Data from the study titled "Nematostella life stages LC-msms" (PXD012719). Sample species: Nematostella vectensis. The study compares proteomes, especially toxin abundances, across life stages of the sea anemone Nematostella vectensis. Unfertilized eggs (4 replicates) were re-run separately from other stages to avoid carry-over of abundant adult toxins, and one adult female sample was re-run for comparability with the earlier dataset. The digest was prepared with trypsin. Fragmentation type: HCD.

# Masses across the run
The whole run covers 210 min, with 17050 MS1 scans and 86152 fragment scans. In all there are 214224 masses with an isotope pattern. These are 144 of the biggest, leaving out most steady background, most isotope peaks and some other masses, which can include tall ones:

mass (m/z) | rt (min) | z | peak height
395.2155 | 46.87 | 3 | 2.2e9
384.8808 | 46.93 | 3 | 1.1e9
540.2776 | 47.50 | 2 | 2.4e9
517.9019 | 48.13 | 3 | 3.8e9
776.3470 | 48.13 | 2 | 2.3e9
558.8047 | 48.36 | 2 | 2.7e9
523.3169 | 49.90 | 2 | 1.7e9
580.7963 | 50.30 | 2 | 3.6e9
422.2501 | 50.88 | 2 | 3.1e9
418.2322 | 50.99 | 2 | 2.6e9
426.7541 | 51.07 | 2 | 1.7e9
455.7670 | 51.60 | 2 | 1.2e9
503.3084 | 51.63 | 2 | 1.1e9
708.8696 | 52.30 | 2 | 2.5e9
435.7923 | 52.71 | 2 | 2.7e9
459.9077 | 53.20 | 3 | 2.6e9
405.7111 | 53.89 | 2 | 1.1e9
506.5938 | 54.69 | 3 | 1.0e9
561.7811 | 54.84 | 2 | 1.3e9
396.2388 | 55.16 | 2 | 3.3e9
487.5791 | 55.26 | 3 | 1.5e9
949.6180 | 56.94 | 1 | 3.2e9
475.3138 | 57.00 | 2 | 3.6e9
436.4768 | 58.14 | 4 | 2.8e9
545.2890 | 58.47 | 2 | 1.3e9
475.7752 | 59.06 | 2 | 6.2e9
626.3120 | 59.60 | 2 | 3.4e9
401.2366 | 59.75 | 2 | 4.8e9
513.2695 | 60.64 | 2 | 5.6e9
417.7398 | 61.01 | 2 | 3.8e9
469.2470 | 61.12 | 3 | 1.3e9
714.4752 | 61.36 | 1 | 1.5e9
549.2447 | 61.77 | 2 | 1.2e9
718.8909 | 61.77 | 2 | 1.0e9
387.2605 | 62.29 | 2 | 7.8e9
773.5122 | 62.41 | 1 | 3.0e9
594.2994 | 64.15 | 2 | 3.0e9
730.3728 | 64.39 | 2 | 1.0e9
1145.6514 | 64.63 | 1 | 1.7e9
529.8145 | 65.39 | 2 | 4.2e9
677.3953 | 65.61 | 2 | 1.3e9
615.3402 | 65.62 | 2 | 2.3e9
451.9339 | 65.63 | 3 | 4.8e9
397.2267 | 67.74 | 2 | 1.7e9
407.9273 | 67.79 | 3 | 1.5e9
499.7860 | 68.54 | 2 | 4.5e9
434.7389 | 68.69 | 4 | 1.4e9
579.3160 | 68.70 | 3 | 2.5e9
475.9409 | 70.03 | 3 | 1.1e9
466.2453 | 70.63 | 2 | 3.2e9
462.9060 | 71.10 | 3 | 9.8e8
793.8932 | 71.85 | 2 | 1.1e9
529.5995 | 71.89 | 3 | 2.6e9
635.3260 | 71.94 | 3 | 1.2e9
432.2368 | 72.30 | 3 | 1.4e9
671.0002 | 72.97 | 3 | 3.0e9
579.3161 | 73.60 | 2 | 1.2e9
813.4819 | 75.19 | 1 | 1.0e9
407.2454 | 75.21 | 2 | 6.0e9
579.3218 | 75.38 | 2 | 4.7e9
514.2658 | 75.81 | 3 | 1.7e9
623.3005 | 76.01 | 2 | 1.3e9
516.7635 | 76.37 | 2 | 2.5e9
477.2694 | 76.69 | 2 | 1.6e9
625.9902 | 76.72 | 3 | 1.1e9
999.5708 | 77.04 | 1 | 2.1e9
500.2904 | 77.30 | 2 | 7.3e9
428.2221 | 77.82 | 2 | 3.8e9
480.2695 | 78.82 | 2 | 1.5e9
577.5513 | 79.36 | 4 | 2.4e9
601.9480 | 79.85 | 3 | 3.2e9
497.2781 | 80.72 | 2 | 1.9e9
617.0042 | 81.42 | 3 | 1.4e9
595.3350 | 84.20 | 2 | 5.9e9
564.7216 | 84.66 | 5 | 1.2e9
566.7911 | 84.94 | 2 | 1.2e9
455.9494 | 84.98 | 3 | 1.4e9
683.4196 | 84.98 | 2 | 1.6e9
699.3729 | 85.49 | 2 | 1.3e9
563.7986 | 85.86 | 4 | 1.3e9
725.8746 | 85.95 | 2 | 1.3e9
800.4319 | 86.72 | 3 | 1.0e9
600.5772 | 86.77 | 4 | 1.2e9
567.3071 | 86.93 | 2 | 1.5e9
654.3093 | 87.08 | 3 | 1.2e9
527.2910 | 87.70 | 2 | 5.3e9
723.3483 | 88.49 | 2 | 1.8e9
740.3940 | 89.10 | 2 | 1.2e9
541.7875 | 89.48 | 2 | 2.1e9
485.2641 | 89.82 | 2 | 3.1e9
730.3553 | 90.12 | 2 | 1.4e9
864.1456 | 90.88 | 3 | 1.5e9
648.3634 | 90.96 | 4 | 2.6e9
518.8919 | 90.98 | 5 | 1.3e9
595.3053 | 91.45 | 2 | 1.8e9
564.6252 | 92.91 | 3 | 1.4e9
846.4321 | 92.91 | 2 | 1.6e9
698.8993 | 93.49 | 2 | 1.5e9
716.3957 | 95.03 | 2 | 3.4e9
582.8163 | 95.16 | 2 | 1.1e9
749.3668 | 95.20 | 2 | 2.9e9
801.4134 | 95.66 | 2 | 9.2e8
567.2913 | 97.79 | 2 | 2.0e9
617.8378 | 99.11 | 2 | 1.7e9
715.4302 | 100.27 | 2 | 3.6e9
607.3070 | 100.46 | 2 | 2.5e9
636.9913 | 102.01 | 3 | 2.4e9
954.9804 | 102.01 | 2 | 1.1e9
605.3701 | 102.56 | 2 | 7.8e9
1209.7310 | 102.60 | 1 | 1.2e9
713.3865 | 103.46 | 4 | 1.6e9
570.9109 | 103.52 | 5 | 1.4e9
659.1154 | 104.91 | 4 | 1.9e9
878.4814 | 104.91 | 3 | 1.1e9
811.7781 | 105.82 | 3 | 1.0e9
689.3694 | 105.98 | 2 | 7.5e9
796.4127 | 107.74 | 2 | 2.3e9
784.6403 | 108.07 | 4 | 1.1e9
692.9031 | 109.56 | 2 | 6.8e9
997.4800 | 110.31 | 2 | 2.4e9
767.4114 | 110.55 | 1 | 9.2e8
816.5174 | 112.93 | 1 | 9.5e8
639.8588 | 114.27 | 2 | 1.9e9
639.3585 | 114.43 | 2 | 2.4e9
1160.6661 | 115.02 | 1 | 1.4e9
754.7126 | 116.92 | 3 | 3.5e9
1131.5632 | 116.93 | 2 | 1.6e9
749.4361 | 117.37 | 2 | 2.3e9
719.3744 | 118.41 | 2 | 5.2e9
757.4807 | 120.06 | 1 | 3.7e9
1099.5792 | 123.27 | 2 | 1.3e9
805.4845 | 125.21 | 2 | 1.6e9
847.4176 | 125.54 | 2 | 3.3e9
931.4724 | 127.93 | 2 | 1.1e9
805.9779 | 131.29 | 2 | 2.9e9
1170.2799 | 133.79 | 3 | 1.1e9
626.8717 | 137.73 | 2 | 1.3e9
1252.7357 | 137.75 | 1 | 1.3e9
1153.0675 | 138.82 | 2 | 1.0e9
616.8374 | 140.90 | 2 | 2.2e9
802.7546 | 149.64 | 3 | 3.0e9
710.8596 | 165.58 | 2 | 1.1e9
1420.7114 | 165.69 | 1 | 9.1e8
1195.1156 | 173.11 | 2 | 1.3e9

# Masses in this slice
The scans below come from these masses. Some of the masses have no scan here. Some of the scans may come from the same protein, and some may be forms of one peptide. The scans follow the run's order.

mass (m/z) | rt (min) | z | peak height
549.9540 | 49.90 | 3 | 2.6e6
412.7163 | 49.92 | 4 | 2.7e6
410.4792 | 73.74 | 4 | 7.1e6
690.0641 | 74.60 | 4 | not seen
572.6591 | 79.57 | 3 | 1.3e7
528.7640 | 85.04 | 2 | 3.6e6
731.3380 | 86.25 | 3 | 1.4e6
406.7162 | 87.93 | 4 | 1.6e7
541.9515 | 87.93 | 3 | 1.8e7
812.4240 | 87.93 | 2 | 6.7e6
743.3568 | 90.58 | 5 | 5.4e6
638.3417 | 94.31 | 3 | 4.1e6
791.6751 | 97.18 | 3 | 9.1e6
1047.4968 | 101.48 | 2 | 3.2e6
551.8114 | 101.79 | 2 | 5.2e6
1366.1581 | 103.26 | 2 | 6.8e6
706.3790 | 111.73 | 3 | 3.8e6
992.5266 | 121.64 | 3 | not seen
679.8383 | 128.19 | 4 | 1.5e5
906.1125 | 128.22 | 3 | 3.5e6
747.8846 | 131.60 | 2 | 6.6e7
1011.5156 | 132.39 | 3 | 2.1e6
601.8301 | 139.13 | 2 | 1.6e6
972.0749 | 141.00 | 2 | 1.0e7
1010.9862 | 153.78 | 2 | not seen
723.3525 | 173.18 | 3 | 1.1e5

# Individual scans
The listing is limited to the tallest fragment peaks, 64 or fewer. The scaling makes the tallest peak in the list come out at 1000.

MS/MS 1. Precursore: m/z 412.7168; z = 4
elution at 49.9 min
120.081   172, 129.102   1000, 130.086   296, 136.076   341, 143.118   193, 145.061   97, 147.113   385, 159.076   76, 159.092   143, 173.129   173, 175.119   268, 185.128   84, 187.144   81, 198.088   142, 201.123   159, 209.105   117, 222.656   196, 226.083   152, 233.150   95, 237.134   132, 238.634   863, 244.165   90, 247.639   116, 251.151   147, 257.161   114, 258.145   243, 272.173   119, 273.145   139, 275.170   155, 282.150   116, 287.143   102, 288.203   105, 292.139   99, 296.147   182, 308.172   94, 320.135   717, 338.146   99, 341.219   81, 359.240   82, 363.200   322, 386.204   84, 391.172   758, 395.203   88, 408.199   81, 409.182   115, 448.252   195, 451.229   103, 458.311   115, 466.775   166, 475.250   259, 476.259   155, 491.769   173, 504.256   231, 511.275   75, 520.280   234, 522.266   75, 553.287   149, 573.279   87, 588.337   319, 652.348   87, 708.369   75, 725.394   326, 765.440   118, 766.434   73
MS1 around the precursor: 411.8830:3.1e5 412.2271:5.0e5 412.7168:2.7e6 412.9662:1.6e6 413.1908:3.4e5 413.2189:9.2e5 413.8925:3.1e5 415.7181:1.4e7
Ion assignments: 147.113 -> y1 +K | 275.170 -> y2 +Q | 475.250 -> y4 +AE | 588.337 -> y5 +L | 725.394 -> y6 +H | 363.200 -> y6^2 | 448.252 -> y8^2 +AV | 491.769 -> y9^2 +S | 520.280 -> y10^2 +G | 338.146 -> b3 +EAH | 409.182 -> b4 +A | 522.266 -> b5 +L | 129.102 -> y1-H2O | 130.086 -> y1-NH3 | 257.161 -> y2-H2O | 258.145 -> y2-NH3 | 386.204 -> y3-H2O | 708.369 -> y6-NH3 | 511.275 -> y10-H2O^2 | 320.135 -> b3-H2O | 391.172 -> b4-H2O | 504.256 -> b5-H2O | 296.147 -> b6-H2O^2 | 145.061 -> internal-SG | 159.076 -> internal-SA | 173.129 -> internal-LS-CO | 185.128 -> internal-AL | 201.123 -> internal-LS | 209.105 -> internal-AH | 237.134 -> internal-VH | 251.151 -> internal-HL | 308.172 -> internal-AVH | 395.203 -> internal-SAVH | 451.229 -> internal-HLAE
Ranking:
* EAHALSGSAVHLAEQK	99%

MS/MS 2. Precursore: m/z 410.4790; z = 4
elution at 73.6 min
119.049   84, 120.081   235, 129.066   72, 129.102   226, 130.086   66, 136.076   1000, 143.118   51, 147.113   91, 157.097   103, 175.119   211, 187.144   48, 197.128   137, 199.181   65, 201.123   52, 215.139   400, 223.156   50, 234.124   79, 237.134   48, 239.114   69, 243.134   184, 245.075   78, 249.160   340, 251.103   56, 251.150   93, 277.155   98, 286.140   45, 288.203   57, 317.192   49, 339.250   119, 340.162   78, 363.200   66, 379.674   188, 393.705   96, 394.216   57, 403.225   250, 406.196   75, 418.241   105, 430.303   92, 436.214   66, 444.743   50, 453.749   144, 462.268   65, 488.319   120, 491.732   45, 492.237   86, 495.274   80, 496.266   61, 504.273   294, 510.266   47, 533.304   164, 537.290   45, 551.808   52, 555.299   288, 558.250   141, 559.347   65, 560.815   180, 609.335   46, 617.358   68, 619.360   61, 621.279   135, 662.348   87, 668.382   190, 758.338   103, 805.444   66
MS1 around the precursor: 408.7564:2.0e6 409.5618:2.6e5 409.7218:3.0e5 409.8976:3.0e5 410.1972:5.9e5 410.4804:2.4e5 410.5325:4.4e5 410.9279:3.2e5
Ion assignments: 175.119 -> y1 +R | 317.192 -> y3 +AA | 418.241 -> y4 +T | 555.299 -> y5 +H | 668.382 -> y6 +L | 805.444 -> y7 +H | 403.225 -> y7^2 | 453.749 -> y8^2 +T | 504.273 -> y9^2 +T | 560.815 -> y10^2 +I | 617.358 -> y11^2 +I | 277.155 -> b2 +YL | 406.196 -> b3 +E | 537.290 -> y5-H2O | 394.216 -> y7-H2O^2 | 444.743 -> y8-H2O^2 | 551.808 -> y10-H2O^2 | 249.160 -> a2 | 187.144 -> internal-IT-CO | 197.128 -> internal-IT-H2O | 215.139 -> internal-IT | 223.156 -> internal-HL-CO | 239.114 -> internal-TH | 243.134 -> internal-LE | 251.150 -> internal-HL | 340.162 -> internal-TTH | 136.076 -> imm(Y)
Ranking:
* YLEIITTHLHTAAR	99%

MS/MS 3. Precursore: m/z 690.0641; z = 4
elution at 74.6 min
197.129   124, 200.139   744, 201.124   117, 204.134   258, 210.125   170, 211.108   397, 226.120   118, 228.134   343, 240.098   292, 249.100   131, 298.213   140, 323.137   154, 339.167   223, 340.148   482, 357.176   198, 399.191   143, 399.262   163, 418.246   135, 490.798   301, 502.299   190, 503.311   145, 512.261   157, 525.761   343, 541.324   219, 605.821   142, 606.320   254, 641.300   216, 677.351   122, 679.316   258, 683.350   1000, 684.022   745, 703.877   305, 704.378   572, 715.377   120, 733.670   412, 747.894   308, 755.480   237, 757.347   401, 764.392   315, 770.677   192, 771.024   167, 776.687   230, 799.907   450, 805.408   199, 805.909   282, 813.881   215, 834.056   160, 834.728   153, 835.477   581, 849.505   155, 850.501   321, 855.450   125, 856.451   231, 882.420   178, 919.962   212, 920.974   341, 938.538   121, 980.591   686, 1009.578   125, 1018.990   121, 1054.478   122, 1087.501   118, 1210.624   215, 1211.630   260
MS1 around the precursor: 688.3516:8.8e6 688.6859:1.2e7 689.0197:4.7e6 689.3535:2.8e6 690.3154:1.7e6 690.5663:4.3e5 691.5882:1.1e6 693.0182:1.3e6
Ion assignments: 525.761 -> y8^2 | 757.347 -> y12^2 | 813.881 -> y13^2 +I | 882.420 -> y14^2 +H | 679.316 -> y17^3 +GTN | 733.670 -> y18^3 +Y | 776.687 -> y19^3 +E | 834.056 -> y21^3 +TA | 240.098 -> b2-H2O
Ranking:
* EQTAEYGTNHIYNADTFNEMRPR	90%

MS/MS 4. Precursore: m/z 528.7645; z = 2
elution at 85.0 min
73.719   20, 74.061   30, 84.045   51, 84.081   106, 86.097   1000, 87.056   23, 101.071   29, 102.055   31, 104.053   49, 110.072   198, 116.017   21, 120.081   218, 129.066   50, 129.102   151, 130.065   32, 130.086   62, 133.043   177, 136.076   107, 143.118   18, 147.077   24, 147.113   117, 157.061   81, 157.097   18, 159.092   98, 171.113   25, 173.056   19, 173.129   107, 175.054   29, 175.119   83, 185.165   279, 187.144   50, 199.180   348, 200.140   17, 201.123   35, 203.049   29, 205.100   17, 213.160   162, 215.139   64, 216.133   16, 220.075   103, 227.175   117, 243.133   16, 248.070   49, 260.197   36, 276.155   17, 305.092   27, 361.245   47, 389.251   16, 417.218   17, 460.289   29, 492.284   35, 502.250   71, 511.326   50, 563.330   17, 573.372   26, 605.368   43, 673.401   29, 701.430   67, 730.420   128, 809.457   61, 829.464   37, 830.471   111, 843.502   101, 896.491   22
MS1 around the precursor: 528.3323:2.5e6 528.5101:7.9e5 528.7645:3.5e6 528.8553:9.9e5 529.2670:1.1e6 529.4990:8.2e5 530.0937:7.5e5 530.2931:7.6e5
Ion assignments: 147.113 -> y1 +K | 260.197 -> y2 +L | 361.245 -> y3 +T | 492.284 -> y4 +M | 605.368 -> y5 +L | 809.457 -> y7 +GF | 896.491 -> y8 +S | 248.070 -> b2 +C[Carbamidomethyl]S | 305.092 -> b3 +G | 129.102 -> y1-H2O | 130.086 -> y1-NH3 | 133.043 -> a1 | 220.075 -> a2 | 74.061 -> imm(T) | 84.081 -> imm(K-NH3) | 86.097 -> imm(L/I) | 104.053 -> imm(M) | 120.081 -> imm(F)
Ranking:
* C[Carbamidomethyl]SGFLMTLK	99%

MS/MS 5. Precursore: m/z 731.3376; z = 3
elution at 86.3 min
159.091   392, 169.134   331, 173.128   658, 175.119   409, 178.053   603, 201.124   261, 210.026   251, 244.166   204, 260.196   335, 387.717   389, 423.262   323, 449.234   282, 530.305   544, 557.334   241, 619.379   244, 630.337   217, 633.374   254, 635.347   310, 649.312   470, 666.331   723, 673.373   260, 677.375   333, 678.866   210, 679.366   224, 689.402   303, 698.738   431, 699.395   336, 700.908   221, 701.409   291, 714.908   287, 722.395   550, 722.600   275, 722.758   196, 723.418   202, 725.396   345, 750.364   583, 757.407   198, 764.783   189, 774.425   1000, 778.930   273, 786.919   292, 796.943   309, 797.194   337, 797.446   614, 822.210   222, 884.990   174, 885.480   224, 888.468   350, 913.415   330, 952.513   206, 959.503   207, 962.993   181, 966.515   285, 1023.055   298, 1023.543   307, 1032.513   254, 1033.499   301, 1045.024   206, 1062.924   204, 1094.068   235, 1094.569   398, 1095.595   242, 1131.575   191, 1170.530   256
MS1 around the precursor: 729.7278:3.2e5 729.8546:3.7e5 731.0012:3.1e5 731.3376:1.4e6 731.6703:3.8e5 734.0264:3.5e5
Ion assignments: 449.234 -> y5 | 649.312 -> y7 +AE | 750.364 -> y8 +T | 913.415 -> y9 +Y | 1170.530 -> y11 +EQ | 201.124 -> b2 +TV | 173.128 -> a2 | 159.091 -> imm(W)
Ranking:
* TVWNYGNSVEQYTAEGGTSK selected as M+1	90%

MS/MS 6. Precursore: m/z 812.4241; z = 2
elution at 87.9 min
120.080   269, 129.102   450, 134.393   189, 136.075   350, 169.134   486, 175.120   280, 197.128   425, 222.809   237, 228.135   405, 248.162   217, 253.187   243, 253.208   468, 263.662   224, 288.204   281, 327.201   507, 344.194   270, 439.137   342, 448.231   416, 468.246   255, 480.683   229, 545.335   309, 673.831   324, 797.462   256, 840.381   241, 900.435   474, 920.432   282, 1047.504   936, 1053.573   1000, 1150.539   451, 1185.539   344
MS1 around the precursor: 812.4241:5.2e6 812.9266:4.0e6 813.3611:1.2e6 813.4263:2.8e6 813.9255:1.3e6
Ion assignments: 175.120 -> y1 +R | 448.231 -> y3 +LC[Carbamidomethyl] | 900.435 -> y7 | 1047.504 -> y8 +F | 228.135 -> b2 +LN | 327.201 -> b3 +V | 120.080 -> imm(F)
Ranking:
* LNVLHFHLSDLC[Carbamidomethyl]R	99%

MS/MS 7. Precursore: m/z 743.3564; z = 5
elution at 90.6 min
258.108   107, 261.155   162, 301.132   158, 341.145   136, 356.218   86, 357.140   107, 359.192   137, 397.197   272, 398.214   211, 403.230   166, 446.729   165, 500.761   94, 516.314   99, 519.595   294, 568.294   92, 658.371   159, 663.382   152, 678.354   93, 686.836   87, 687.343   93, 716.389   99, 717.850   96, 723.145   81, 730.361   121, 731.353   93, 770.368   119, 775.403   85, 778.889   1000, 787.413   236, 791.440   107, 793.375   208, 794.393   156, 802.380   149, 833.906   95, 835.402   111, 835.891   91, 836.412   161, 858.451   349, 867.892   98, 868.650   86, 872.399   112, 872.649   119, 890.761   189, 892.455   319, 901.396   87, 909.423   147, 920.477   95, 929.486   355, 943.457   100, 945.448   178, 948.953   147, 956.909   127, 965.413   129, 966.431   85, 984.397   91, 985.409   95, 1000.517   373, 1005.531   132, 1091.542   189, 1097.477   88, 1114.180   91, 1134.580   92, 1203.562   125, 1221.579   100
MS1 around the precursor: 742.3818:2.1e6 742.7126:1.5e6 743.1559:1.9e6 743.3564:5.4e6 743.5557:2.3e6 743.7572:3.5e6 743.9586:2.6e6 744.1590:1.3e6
Ion assignments: 261.155 -> y2 +NK | 398.214 -> y3 +H | 658.371 -> y5 +FL | 787.413 -> y6 +E | 858.451 -> y7 +A | 929.486 -> y8 +A | 1000.517 -> y9 +A | 500.761 -> y9^2 | 686.836 -> y13^2 | 730.361 -> y14^2 +S | 778.889 -> y15^2 +P | 519.595 -> y15^3 | 948.953 -> y18^2 +PDQ | 356.218 -> b3 +LLE | 770.368 -> y6-NH3 | 833.906 -> y16-H2O^2 | 341.145 -> internal-PDQ | 357.140 -> internal-PSGD | 687.343 -> y13^2+i
Ranking:
* LLEQETAWTHGKEEYPDQPSGDSLAAAEFLHNK selected as M+1	85%

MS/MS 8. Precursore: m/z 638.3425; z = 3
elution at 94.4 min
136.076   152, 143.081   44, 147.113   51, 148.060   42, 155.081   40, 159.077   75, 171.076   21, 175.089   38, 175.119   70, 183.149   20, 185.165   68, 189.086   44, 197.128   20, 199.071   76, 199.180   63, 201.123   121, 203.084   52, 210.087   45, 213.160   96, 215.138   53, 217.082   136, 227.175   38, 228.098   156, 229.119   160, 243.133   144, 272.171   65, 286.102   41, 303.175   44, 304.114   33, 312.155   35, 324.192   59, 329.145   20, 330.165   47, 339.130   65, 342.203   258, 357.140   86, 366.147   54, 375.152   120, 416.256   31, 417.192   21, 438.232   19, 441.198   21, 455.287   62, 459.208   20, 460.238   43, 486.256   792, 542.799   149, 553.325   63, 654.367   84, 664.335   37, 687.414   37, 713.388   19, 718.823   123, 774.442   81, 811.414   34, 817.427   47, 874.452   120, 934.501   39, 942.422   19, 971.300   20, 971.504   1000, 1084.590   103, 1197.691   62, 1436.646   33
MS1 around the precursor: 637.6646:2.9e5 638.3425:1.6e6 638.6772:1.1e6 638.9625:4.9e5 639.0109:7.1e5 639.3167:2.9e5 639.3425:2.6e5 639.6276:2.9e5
Ion assignments: 175.119 -> y1 +R | 303.175 -> y2 +Q | 416.256 -> y3 +L | 553.325 -> y4 +H | 654.367 -> y5 +T | 817.427 -> y6 +Y | 874.452 -> y7 +G | 971.504 -> y8 +P | 486.256 -> y8^2 | 1084.590 -> y9 +L | 542.799 -> y9^2 | 713.388 -> y12^2 +EVL | 159.077 -> b2 +AS | 375.152 -> b4 +SE | 228.098 -> b3-H2O | 357.140 -> b4-H2O | 811.414 -> b8-H2O | 155.081 -> internal-PG | 185.165 -> internal-VL-CO | 189.086 -> internal-SE-CO | 199.071 -> internal-SE-H2O | 199.180 -> internal-LL-CO | 201.123 -> internal-EV-CO | 213.160 -> internal-VL | 215.138 -> internal-EI-CO | 217.082 -> internal-SE | 227.175 -> internal-LL | 229.119 -> internal-EV | 243.133 -> internal-EI | 286.102 -> internal-SSE-H2O | 304.114 -> internal-SSE | 312.155 -> internal-SEI-H2O | 324.192 -> internal-IEV-H2O | 330.165 -> internal-SEI | 342.203 -> internal-IEV | 455.287 -> internal-IEVL | 459.208 -> internal-SEIE | 136.076 -> imm(Y)
Ranking:
* ASSEIEVLLPGYTHLQR	99%

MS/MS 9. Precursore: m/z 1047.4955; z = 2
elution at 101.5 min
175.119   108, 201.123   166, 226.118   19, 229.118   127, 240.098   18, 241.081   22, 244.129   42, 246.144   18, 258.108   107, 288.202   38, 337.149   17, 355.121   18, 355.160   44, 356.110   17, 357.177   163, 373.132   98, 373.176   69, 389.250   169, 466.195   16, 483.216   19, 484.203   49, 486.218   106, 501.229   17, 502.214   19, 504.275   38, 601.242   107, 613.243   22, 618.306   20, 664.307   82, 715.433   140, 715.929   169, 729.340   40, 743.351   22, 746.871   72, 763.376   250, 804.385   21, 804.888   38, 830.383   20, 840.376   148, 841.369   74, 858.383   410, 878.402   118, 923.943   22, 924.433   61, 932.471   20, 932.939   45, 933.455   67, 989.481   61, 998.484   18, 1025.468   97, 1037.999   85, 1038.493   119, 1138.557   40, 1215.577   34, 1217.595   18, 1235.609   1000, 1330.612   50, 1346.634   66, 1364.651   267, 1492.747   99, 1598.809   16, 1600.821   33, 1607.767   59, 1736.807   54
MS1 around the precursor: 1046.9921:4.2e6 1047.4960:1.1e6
Ion assignments: 175.119 -> y1 +R | 288.202 -> y2 +L | 389.250 -> y3 +T | 504.275 -> y4 +D | 664.307 -> y5 +C[Carbamidomethyl] | 763.376 -> y6 +V | 878.402 -> y7 +D | 1025.468 -> y8 +F | 1138.557 -> y9 +L | 1235.609 -> y10 +P | 618.306 -> y10^2 | 1364.651 -> y11 +E | 1492.747 -> y12 +K | 746.871 -> y12^2 | 1607.767 -> y13 +D | 804.385 -> y13^2 | 1736.807 -> y14 +E | 932.939 -> y15^2 +Q | 989.481 -> y16^2 +L | 229.118 -> b2 +DL | 357.177 -> b3 +Q | 486.218 -> b4 +E | 601.242 -> b5 +D | 729.340 -> b6 +K | 858.383 -> b7 +E | 1215.577 -> b10 +PLF | 1330.612 -> b11 +D | 1217.595 -> y10-H2O | 1346.634 -> y11-H2O | 923.943 -> y15-H2O^2 | 924.433 -> y15-NH3^2 | 840.376 -> b7-H2O | 201.123 -> a2 | 830.383 -> a7 | 1037.999 -> precursor-H2O^2 | 1038.493 -> precursor-NH3^2 | 240.098 -> internal-QE-H2O | 244.129 -> internal-DK | 258.108 -> internal-QE | 355.121 -> internal-QED-H2O | 373.132 -> internal-QED | 501.229 -> internal-QEDK | 502.214 -> internal-EDKE | 804.888 -> y13^2+i
Ranking:
* DLQEDKEPLFDVC[Carbamidomethyl]DTLR selected as M+1	99%

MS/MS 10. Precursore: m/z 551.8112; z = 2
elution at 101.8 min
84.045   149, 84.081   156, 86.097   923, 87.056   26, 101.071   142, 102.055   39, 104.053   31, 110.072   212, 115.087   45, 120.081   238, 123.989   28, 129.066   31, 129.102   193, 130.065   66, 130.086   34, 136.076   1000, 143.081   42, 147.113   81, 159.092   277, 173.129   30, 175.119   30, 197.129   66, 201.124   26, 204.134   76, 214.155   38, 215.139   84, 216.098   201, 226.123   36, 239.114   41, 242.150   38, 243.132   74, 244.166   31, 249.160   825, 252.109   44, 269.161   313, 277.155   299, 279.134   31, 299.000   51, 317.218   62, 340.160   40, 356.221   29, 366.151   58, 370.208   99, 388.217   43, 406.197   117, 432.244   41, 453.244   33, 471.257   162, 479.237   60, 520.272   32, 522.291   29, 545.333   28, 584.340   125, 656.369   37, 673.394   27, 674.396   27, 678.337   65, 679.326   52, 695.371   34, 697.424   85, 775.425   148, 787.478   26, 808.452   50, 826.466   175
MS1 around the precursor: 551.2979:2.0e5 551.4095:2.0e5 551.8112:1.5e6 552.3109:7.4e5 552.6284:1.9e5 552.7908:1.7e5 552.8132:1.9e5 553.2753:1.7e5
Compared with scan 2, this peptide measures about 536.28 Da lighter. Shared peaks include that scan's b2 and b3. Shifted by that mass: that scan's y7 to 269.161 (y2 here).
Ion assignments: 269.161 -> y2 +HL | 370.208 -> y3 +T | 471.257 -> y4 +T | 584.340 -> y5 +I | 697.424 -> y6 +I | 826.466 -> y7 +E | 277.155 -> b2 +YL | 406.197 -> b3 +E | 453.244 -> y4-H2O | 808.452 -> y7-H2O | 249.160 -> a2 | 197.129 -> internal-IT-H2O | 215.139 -> internal-IT | 239.114 -> internal-TH | 243.132 -> internal-LE | 340.160 -> internal-TTH | 84.045 -> imm(E-H2O) | 86.097 -> imm(L/I) | 102.055 -> imm(E) | 110.072 -> imm(H) | 136.076 -> imm(Y)
Ranking:
* YLEIITTHL	99%

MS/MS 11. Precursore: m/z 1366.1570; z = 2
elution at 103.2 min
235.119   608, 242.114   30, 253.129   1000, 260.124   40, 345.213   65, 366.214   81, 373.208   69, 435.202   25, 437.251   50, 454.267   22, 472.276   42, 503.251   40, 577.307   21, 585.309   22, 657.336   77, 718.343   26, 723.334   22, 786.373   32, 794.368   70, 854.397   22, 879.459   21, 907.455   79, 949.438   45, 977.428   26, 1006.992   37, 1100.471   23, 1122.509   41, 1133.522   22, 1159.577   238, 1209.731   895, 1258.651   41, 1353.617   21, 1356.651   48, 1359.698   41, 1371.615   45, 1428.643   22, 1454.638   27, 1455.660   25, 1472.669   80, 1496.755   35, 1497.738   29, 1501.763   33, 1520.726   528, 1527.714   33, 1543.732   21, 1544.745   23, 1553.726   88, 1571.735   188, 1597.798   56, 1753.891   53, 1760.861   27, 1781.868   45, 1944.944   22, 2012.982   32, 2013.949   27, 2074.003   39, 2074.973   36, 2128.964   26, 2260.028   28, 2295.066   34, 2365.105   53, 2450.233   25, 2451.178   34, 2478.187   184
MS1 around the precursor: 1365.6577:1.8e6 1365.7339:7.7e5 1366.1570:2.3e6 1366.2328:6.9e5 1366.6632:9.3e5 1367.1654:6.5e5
Ion assignments: no ion series assigned
Ranking: unknown

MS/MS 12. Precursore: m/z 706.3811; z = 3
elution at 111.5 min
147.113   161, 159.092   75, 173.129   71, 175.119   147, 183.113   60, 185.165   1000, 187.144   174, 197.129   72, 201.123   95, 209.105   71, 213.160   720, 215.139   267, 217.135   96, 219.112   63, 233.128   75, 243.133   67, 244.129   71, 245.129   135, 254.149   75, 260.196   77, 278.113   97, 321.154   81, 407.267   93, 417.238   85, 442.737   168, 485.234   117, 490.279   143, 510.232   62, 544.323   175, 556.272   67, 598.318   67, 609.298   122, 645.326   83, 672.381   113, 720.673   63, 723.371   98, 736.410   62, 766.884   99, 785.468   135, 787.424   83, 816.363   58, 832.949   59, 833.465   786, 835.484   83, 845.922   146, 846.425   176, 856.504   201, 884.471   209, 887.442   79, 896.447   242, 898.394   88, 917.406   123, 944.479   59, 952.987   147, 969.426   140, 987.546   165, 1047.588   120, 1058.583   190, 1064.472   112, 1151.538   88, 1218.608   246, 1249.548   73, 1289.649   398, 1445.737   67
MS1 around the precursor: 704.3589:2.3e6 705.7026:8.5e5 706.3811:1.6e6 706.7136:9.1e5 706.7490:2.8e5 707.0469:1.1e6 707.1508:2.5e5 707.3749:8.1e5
Ion assignments: 147.113 -> y1 +K | 260.196 -> y2 +L | 407.267 -> y3 +F | 544.323 -> y4 +H | 785.468 -> y6 +LQ | 856.504 -> y7 +A | 987.546 -> y8 +M | 1058.583 -> y9 +A | 1218.608 -> y10 +C[Carbamidomethyl] | 1289.649 -> y11 +A | 645.326 -> y11^2 | 723.371 -> y13^2 +GV | 766.884 -> y14^2 +S | 845.922 -> y16^2 +GT | 896.447 -> y17^2 +T | 952.987 -> y18^2 +I | 213.160 -> b2 +LV | 672.381 -> b7 | 1445.737 -> b15 | 887.442 -> y17-H2O^2 | 944.479 -> y18-NH3^2 | 185.165 -> a2 | 187.144 -> internal-IT-CO | 197.129 -> internal-IT-H2O | 215.139 -> internal-IT | 244.129 -> internal-SGV | 846.425 -> y16^2+i
Ranking:
* LVITGTSGVAC[Carbamidomethyl]AMALQHFLK	99%

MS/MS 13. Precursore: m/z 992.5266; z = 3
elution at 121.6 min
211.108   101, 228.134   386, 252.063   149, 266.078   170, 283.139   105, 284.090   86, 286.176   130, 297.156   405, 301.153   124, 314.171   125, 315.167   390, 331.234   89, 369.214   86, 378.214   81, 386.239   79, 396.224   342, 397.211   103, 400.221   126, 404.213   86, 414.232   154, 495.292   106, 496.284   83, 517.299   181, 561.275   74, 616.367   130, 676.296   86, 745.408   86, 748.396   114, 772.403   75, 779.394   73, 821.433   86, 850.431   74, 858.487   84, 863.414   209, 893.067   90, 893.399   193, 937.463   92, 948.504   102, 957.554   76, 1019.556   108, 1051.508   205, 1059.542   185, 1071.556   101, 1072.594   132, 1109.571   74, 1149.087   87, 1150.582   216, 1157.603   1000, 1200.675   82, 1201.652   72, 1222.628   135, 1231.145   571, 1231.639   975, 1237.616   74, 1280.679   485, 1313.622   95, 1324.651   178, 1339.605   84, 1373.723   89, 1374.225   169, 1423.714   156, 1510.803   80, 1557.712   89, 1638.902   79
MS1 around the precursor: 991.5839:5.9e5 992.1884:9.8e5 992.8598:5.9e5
Ion assignments: 331.234 -> y3 +LAK | 517.299 -> y5 +GE | 616.367 -> y6 +V | 745.408 -> y7 +E | 858.487 -> y8 +L | 957.554 -> y9 +V | 1072.594 -> y10 +D | 1200.675 -> y11 +K | 1510.803 -> y13 +FY | 1638.902 -> y14 +K | 1059.542 -> y18^2 | 1157.603 -> y20^2 +PV | 1231.145 -> y21^2 +F | 1280.679 -> y22^2 +V | 1373.723 -> y24^2 +SV | 228.134 -> b2 +LN | 315.167 -> b3 +S | 414.232 -> b4 +V | 1149.087 -> y20-NH3^2 | 1222.628 -> y21-NH3^2 | 211.108 -> b2-NH3 | 297.156 -> b3-H2O | 396.224 -> b4-H2O | 397.211 -> b4-NH3 | 495.292 -> b5-H2O | 496.284 -> b5-NH3 | 386.239 -> a4 | 283.139 -> internal-NSV-H2O | 286.176 -> internal-SVV | 301.153 -> internal-NSV | 314.171 -> internal-ELA | 400.221 -> internal-NSVV | 676.296 -> internal-PVSYND | 1231.639 -> y21^2+i | 1374.225 -> y24^2+i
Ranking:
* LNSVVFPVSYNDKFYKDVLEVGELAK selected as M+2	99%

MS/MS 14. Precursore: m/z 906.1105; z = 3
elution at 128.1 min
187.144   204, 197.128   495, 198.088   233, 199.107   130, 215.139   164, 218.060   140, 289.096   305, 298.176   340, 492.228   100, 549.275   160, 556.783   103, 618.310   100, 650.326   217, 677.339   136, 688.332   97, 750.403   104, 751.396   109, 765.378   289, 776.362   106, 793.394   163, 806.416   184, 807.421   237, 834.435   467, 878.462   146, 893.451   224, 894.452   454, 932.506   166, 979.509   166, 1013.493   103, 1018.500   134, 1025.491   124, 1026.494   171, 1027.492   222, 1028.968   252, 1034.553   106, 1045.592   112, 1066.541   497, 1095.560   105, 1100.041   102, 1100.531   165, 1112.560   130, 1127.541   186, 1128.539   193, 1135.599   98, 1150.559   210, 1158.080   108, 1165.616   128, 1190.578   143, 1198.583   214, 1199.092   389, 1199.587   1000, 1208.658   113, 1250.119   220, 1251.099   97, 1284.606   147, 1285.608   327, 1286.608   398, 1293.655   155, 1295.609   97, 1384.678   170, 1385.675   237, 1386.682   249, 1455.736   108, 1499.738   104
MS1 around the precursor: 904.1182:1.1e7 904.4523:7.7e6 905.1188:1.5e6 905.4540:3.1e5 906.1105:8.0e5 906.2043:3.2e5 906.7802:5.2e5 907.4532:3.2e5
Ion assignments: 618.310 -> y5 | 765.378 -> y6 +F | 878.462 -> y7 +L | 979.509 -> y8 +T | 1066.541 -> y9 +S | 1165.616 -> y10 +V | 1158.080 -> y20^2 | 218.060 -> b2 +GC[Carbamidomethyl] | 289.096 -> b3 +A | 1295.609 -> b12 | 776.362 -> b14^2 +QQ | 1285.608 -> b23^2
Ranking:
* GC[Carbamidomethyl]ALNELTAHDLQQVSTLFEENVK	99%

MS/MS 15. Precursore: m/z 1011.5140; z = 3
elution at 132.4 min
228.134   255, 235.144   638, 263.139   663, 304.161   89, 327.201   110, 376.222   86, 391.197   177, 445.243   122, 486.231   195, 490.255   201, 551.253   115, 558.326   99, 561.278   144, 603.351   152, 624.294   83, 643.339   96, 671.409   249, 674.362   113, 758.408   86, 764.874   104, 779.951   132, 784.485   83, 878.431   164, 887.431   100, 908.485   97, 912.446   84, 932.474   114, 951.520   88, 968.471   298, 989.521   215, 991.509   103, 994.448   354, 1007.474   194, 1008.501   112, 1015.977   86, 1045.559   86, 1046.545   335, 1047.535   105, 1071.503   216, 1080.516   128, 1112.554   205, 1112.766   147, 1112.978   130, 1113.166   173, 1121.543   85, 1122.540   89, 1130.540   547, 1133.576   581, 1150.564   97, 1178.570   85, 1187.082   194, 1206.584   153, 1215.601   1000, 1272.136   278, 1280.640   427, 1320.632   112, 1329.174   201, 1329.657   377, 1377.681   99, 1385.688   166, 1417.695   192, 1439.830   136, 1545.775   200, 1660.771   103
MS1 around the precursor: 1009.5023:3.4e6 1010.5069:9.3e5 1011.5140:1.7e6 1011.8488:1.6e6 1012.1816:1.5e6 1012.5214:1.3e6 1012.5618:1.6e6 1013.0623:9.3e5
Ion assignments: 304.161 -> y2 +ER | 561.278 -> y4 +AW | 674.362 -> y5 +L | 989.521 -> y8 +PAF | 1046.545 -> y9 +G | 1133.576 -> y10 +S | 1280.640 -> y11 +F | 1417.695 -> y12 +H | 1545.775 -> y13 +Q | 1660.771 -> y14 +D | 887.431 -> y15^2 +L | 1015.977 -> y17^2 +QE | 1130.540 -> y19^2 +TQ | 1187.082 -> y20^2 +L | 1215.601 -> y21^2 +G | 1329.174 -> y23^2 +NL | 1385.688 -> y24^2 +L | 263.139 -> b2 +VY | 376.222 -> b3 +L | 603.351 -> b5 +NL | 1272.136 -> b23^2 | 764.874 -> y13-NH3^2 | 878.431 -> y15-H2O^2 | 1007.474 -> y17-NH3^2 | 1071.503 -> y18-NH3^2 | 1121.543 -> y19-H2O^2 | 1178.570 -> y20-NH3^2 | 1206.584 -> y21-H2O^2 | 1320.632 -> y23-NH3^2 | 643.339 -> b6-NH3 | 235.144 -> a2 | 228.134 -> internal-LN | 391.197 -> internal-YLN
Ranking:
* VYLNLGLTQQELDQHFSGPAFLAWER	99%

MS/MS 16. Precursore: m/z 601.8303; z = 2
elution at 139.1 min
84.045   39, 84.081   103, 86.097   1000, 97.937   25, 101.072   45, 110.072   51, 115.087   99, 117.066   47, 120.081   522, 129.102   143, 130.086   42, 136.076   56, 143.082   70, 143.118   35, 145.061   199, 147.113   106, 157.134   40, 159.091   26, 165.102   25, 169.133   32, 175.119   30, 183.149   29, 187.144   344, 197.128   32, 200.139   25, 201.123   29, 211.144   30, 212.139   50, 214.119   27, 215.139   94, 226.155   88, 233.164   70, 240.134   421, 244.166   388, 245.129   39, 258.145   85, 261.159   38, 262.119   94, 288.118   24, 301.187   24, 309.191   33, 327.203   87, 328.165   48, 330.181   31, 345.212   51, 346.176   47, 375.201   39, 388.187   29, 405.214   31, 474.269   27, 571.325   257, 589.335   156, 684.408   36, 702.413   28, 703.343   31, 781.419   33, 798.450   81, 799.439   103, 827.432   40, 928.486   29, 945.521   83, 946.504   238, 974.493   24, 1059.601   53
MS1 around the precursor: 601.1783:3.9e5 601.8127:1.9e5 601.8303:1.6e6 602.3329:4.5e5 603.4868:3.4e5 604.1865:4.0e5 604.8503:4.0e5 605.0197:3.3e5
Ion assignments: no ion series assigned
Ranking: unassigned

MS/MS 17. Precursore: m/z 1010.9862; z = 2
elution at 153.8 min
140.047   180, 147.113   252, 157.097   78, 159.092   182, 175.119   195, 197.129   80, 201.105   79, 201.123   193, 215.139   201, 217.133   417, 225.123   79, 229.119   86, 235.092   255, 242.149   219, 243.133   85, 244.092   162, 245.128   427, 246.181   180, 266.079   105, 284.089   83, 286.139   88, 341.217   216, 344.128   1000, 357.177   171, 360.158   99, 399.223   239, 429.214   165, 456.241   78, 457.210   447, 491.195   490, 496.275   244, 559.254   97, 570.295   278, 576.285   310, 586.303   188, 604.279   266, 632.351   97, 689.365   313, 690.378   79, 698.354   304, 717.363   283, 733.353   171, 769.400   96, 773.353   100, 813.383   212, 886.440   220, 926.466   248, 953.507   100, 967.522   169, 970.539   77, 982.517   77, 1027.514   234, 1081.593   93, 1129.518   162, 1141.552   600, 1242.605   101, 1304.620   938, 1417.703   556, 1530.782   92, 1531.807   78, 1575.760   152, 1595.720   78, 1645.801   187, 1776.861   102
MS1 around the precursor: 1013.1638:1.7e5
Ion assignments: 147.113 -> y1 +K | 246.181 -> y2 +V | 496.275 -> y4 +SY | 698.354 -> y6 +AM | 813.383 -> y7 +D | 926.466 -> y8 +L | 1027.514 -> y9 +T | 1141.552 -> y10 +N | 1304.620 -> y11 +Y | 1417.703 -> y12 +L | 1530.782 -> y13 +L | 1645.801 -> y14 +D | 1776.861 -> y15 +M | 245.128 -> b2 +FP | 491.195 -> b4 +MD | 604.279 -> b5 +L | 717.363 -> b6 +L | 1595.720 -> b14-NH3 | 217.133 -> a2 | 576.285 -> a5 | 689.365 -> a6 | 197.129 -> internal-TL-H2O | 201.123 -> internal-DL-CO | 215.139 -> internal-TL | 229.119 -> internal-DL | 344.128 -> internal-PMD | 360.158 -> internal-MDL | 457.210 -> internal-PMDL | 570.295 -> internal-PMDLL | 733.353 -> internal-PMDLLY
Ranking:
* FPMDLLYNTLDAMSYVK	99%

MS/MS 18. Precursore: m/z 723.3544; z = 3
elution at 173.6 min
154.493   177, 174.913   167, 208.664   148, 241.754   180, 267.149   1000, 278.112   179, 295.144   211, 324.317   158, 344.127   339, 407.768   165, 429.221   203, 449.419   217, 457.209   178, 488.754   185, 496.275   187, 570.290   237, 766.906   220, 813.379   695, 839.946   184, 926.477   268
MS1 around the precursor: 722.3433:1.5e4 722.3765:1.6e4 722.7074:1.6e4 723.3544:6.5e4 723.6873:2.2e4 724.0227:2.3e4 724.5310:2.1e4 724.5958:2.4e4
Against scan 17, this peptide measures about 147.08 Da heavier. Recurring here: scan 17's y4, y7 and y8.
Ion assignments: 496.275 -> y4 | 813.379 -> y7 +DAM | 926.477 -> y8 +L | 295.144 -> b2 +FF | 267.149 -> a2 | 278.112 -> internal-YN | 344.127 -> internal-PMD | 457.209 -> internal-PMDL
Ranking:
* FFPMDLLYNTLDAMSYVK	60%

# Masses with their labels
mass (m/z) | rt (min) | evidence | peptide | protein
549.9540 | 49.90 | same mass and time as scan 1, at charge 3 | EAHALSGSAVHLAEQK | Argininosuccinate lyase (A7SM51)
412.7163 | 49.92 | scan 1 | EAHALSGSAVHLAEQK | Argininosuccinate lyase (A7SM51)
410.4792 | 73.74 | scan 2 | YLEIITTHLHTAAR | Beta-hexosaminidase (A7T3N0)
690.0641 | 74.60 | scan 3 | EQTAEYGTNHIYNADTFNEMRPR | Alpha-N-acetylglucosaminidase (A7RQ06)
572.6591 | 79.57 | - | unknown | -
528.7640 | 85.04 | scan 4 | C[Carbamidomethyl]SGFLMTLK | Argininosuccinate lyase (A7SM51)
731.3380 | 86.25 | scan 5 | TVWNYGNSVEQYTAEGGTSK selected as M+1 | Argininosuccinate lyase (A7SM51)
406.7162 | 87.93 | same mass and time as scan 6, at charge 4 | LNVLHFHLSDLC[Carbamidomethyl]R | Beta-hexosaminidase (A7T3N0)
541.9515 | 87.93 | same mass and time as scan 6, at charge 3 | LNVLHFHLSDLC[Carbamidomethyl]R | Beta-hexosaminidase (A7T3N0)
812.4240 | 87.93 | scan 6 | LNVLHFHLSDLC[Carbamidomethyl]R | Beta-hexosaminidase (A7T3N0)
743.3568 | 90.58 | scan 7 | LLEQETAWTHGKEEYPDQPSGDSLAAAEFLHNK selected as M+1 | Alpha-N-acetylglucosaminidase (A7RQ06)
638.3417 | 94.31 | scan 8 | ASSEIEVLLPGYTHLQR | Argininosuccinate lyase (A7SM51)
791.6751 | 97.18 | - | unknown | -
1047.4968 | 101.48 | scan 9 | DLQEDKEPLFDVC[Carbamidomethyl]DTLR selected as M+1 | Argininosuccinate lyase (A7SM51)
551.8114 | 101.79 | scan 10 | YLEIITTHL | Beta-hexosaminidase (A7T3N0)
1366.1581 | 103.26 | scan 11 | unknown | -
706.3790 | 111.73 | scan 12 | LVITGTSGVAC[Carbamidomethyl]AMALQHFLK | Alpha-N-acetylglucosaminidase (A7RQ06)
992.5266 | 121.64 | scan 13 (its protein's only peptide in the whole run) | LNSVVFPVSYNDKFYKDVLEVGELAK selected as M+2 | N-terminal methionine N(alpha)-acetyltransferase NatE (A7SWI3) (rests on one peptide)
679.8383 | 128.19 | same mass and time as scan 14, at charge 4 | GC[Carbamidomethyl]ALNELTAHDLQQVSTLFEENVK | Argininosuccinate lyase (A7SM51)
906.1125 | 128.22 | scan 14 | GC[Carbamidomethyl]ALNELTAHDLQQVSTLFEENVK | Argininosuccinate lyase (A7SM51)
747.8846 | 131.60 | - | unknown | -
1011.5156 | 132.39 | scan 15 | VYLNLGLTQQELDQHFSGPAFLAWER | Alpha-N-acetylglucosaminidase (A7RQ06)
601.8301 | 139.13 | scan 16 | unknown | -
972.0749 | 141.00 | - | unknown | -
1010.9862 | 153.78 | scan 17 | FPMDLLYNTLDAMSYVK | Beta-hexosaminidase (A7T3N0)
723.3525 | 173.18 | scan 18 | FFPMDLLYNTLDAMSYVK (uncertain) | Beta-hexosaminidase (A7T3N0), if the peptide is right

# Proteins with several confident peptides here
- Scans 1, 4, 5, 8, 9 and 14: 6 peptides of Argininosuccinate lyase (NEMVEDRAFT_v1g172052, A7SM51). These scans cover residues 130-146, 290-298, 307-323 and 369-428 of its 447 residues.
- Scans 2, 6, 10 and 17: 4 peptides of Beta-hexosaminidase (NEMVEDRAFT_v1g248668, A7T3N0). These scans cover residues 72-85 and 179-208 of its 525 residues. Scan 18 may belong here too.
- Scans 3, 7, 12 and 15: 4 peptides of Alpha-N-acetylglucosaminidase (NEMVEDRAFT_v1g89359, A7RQ06). These scans cover residues 13-32, 116-141, 236-258 and 638-670 of its 675 residues.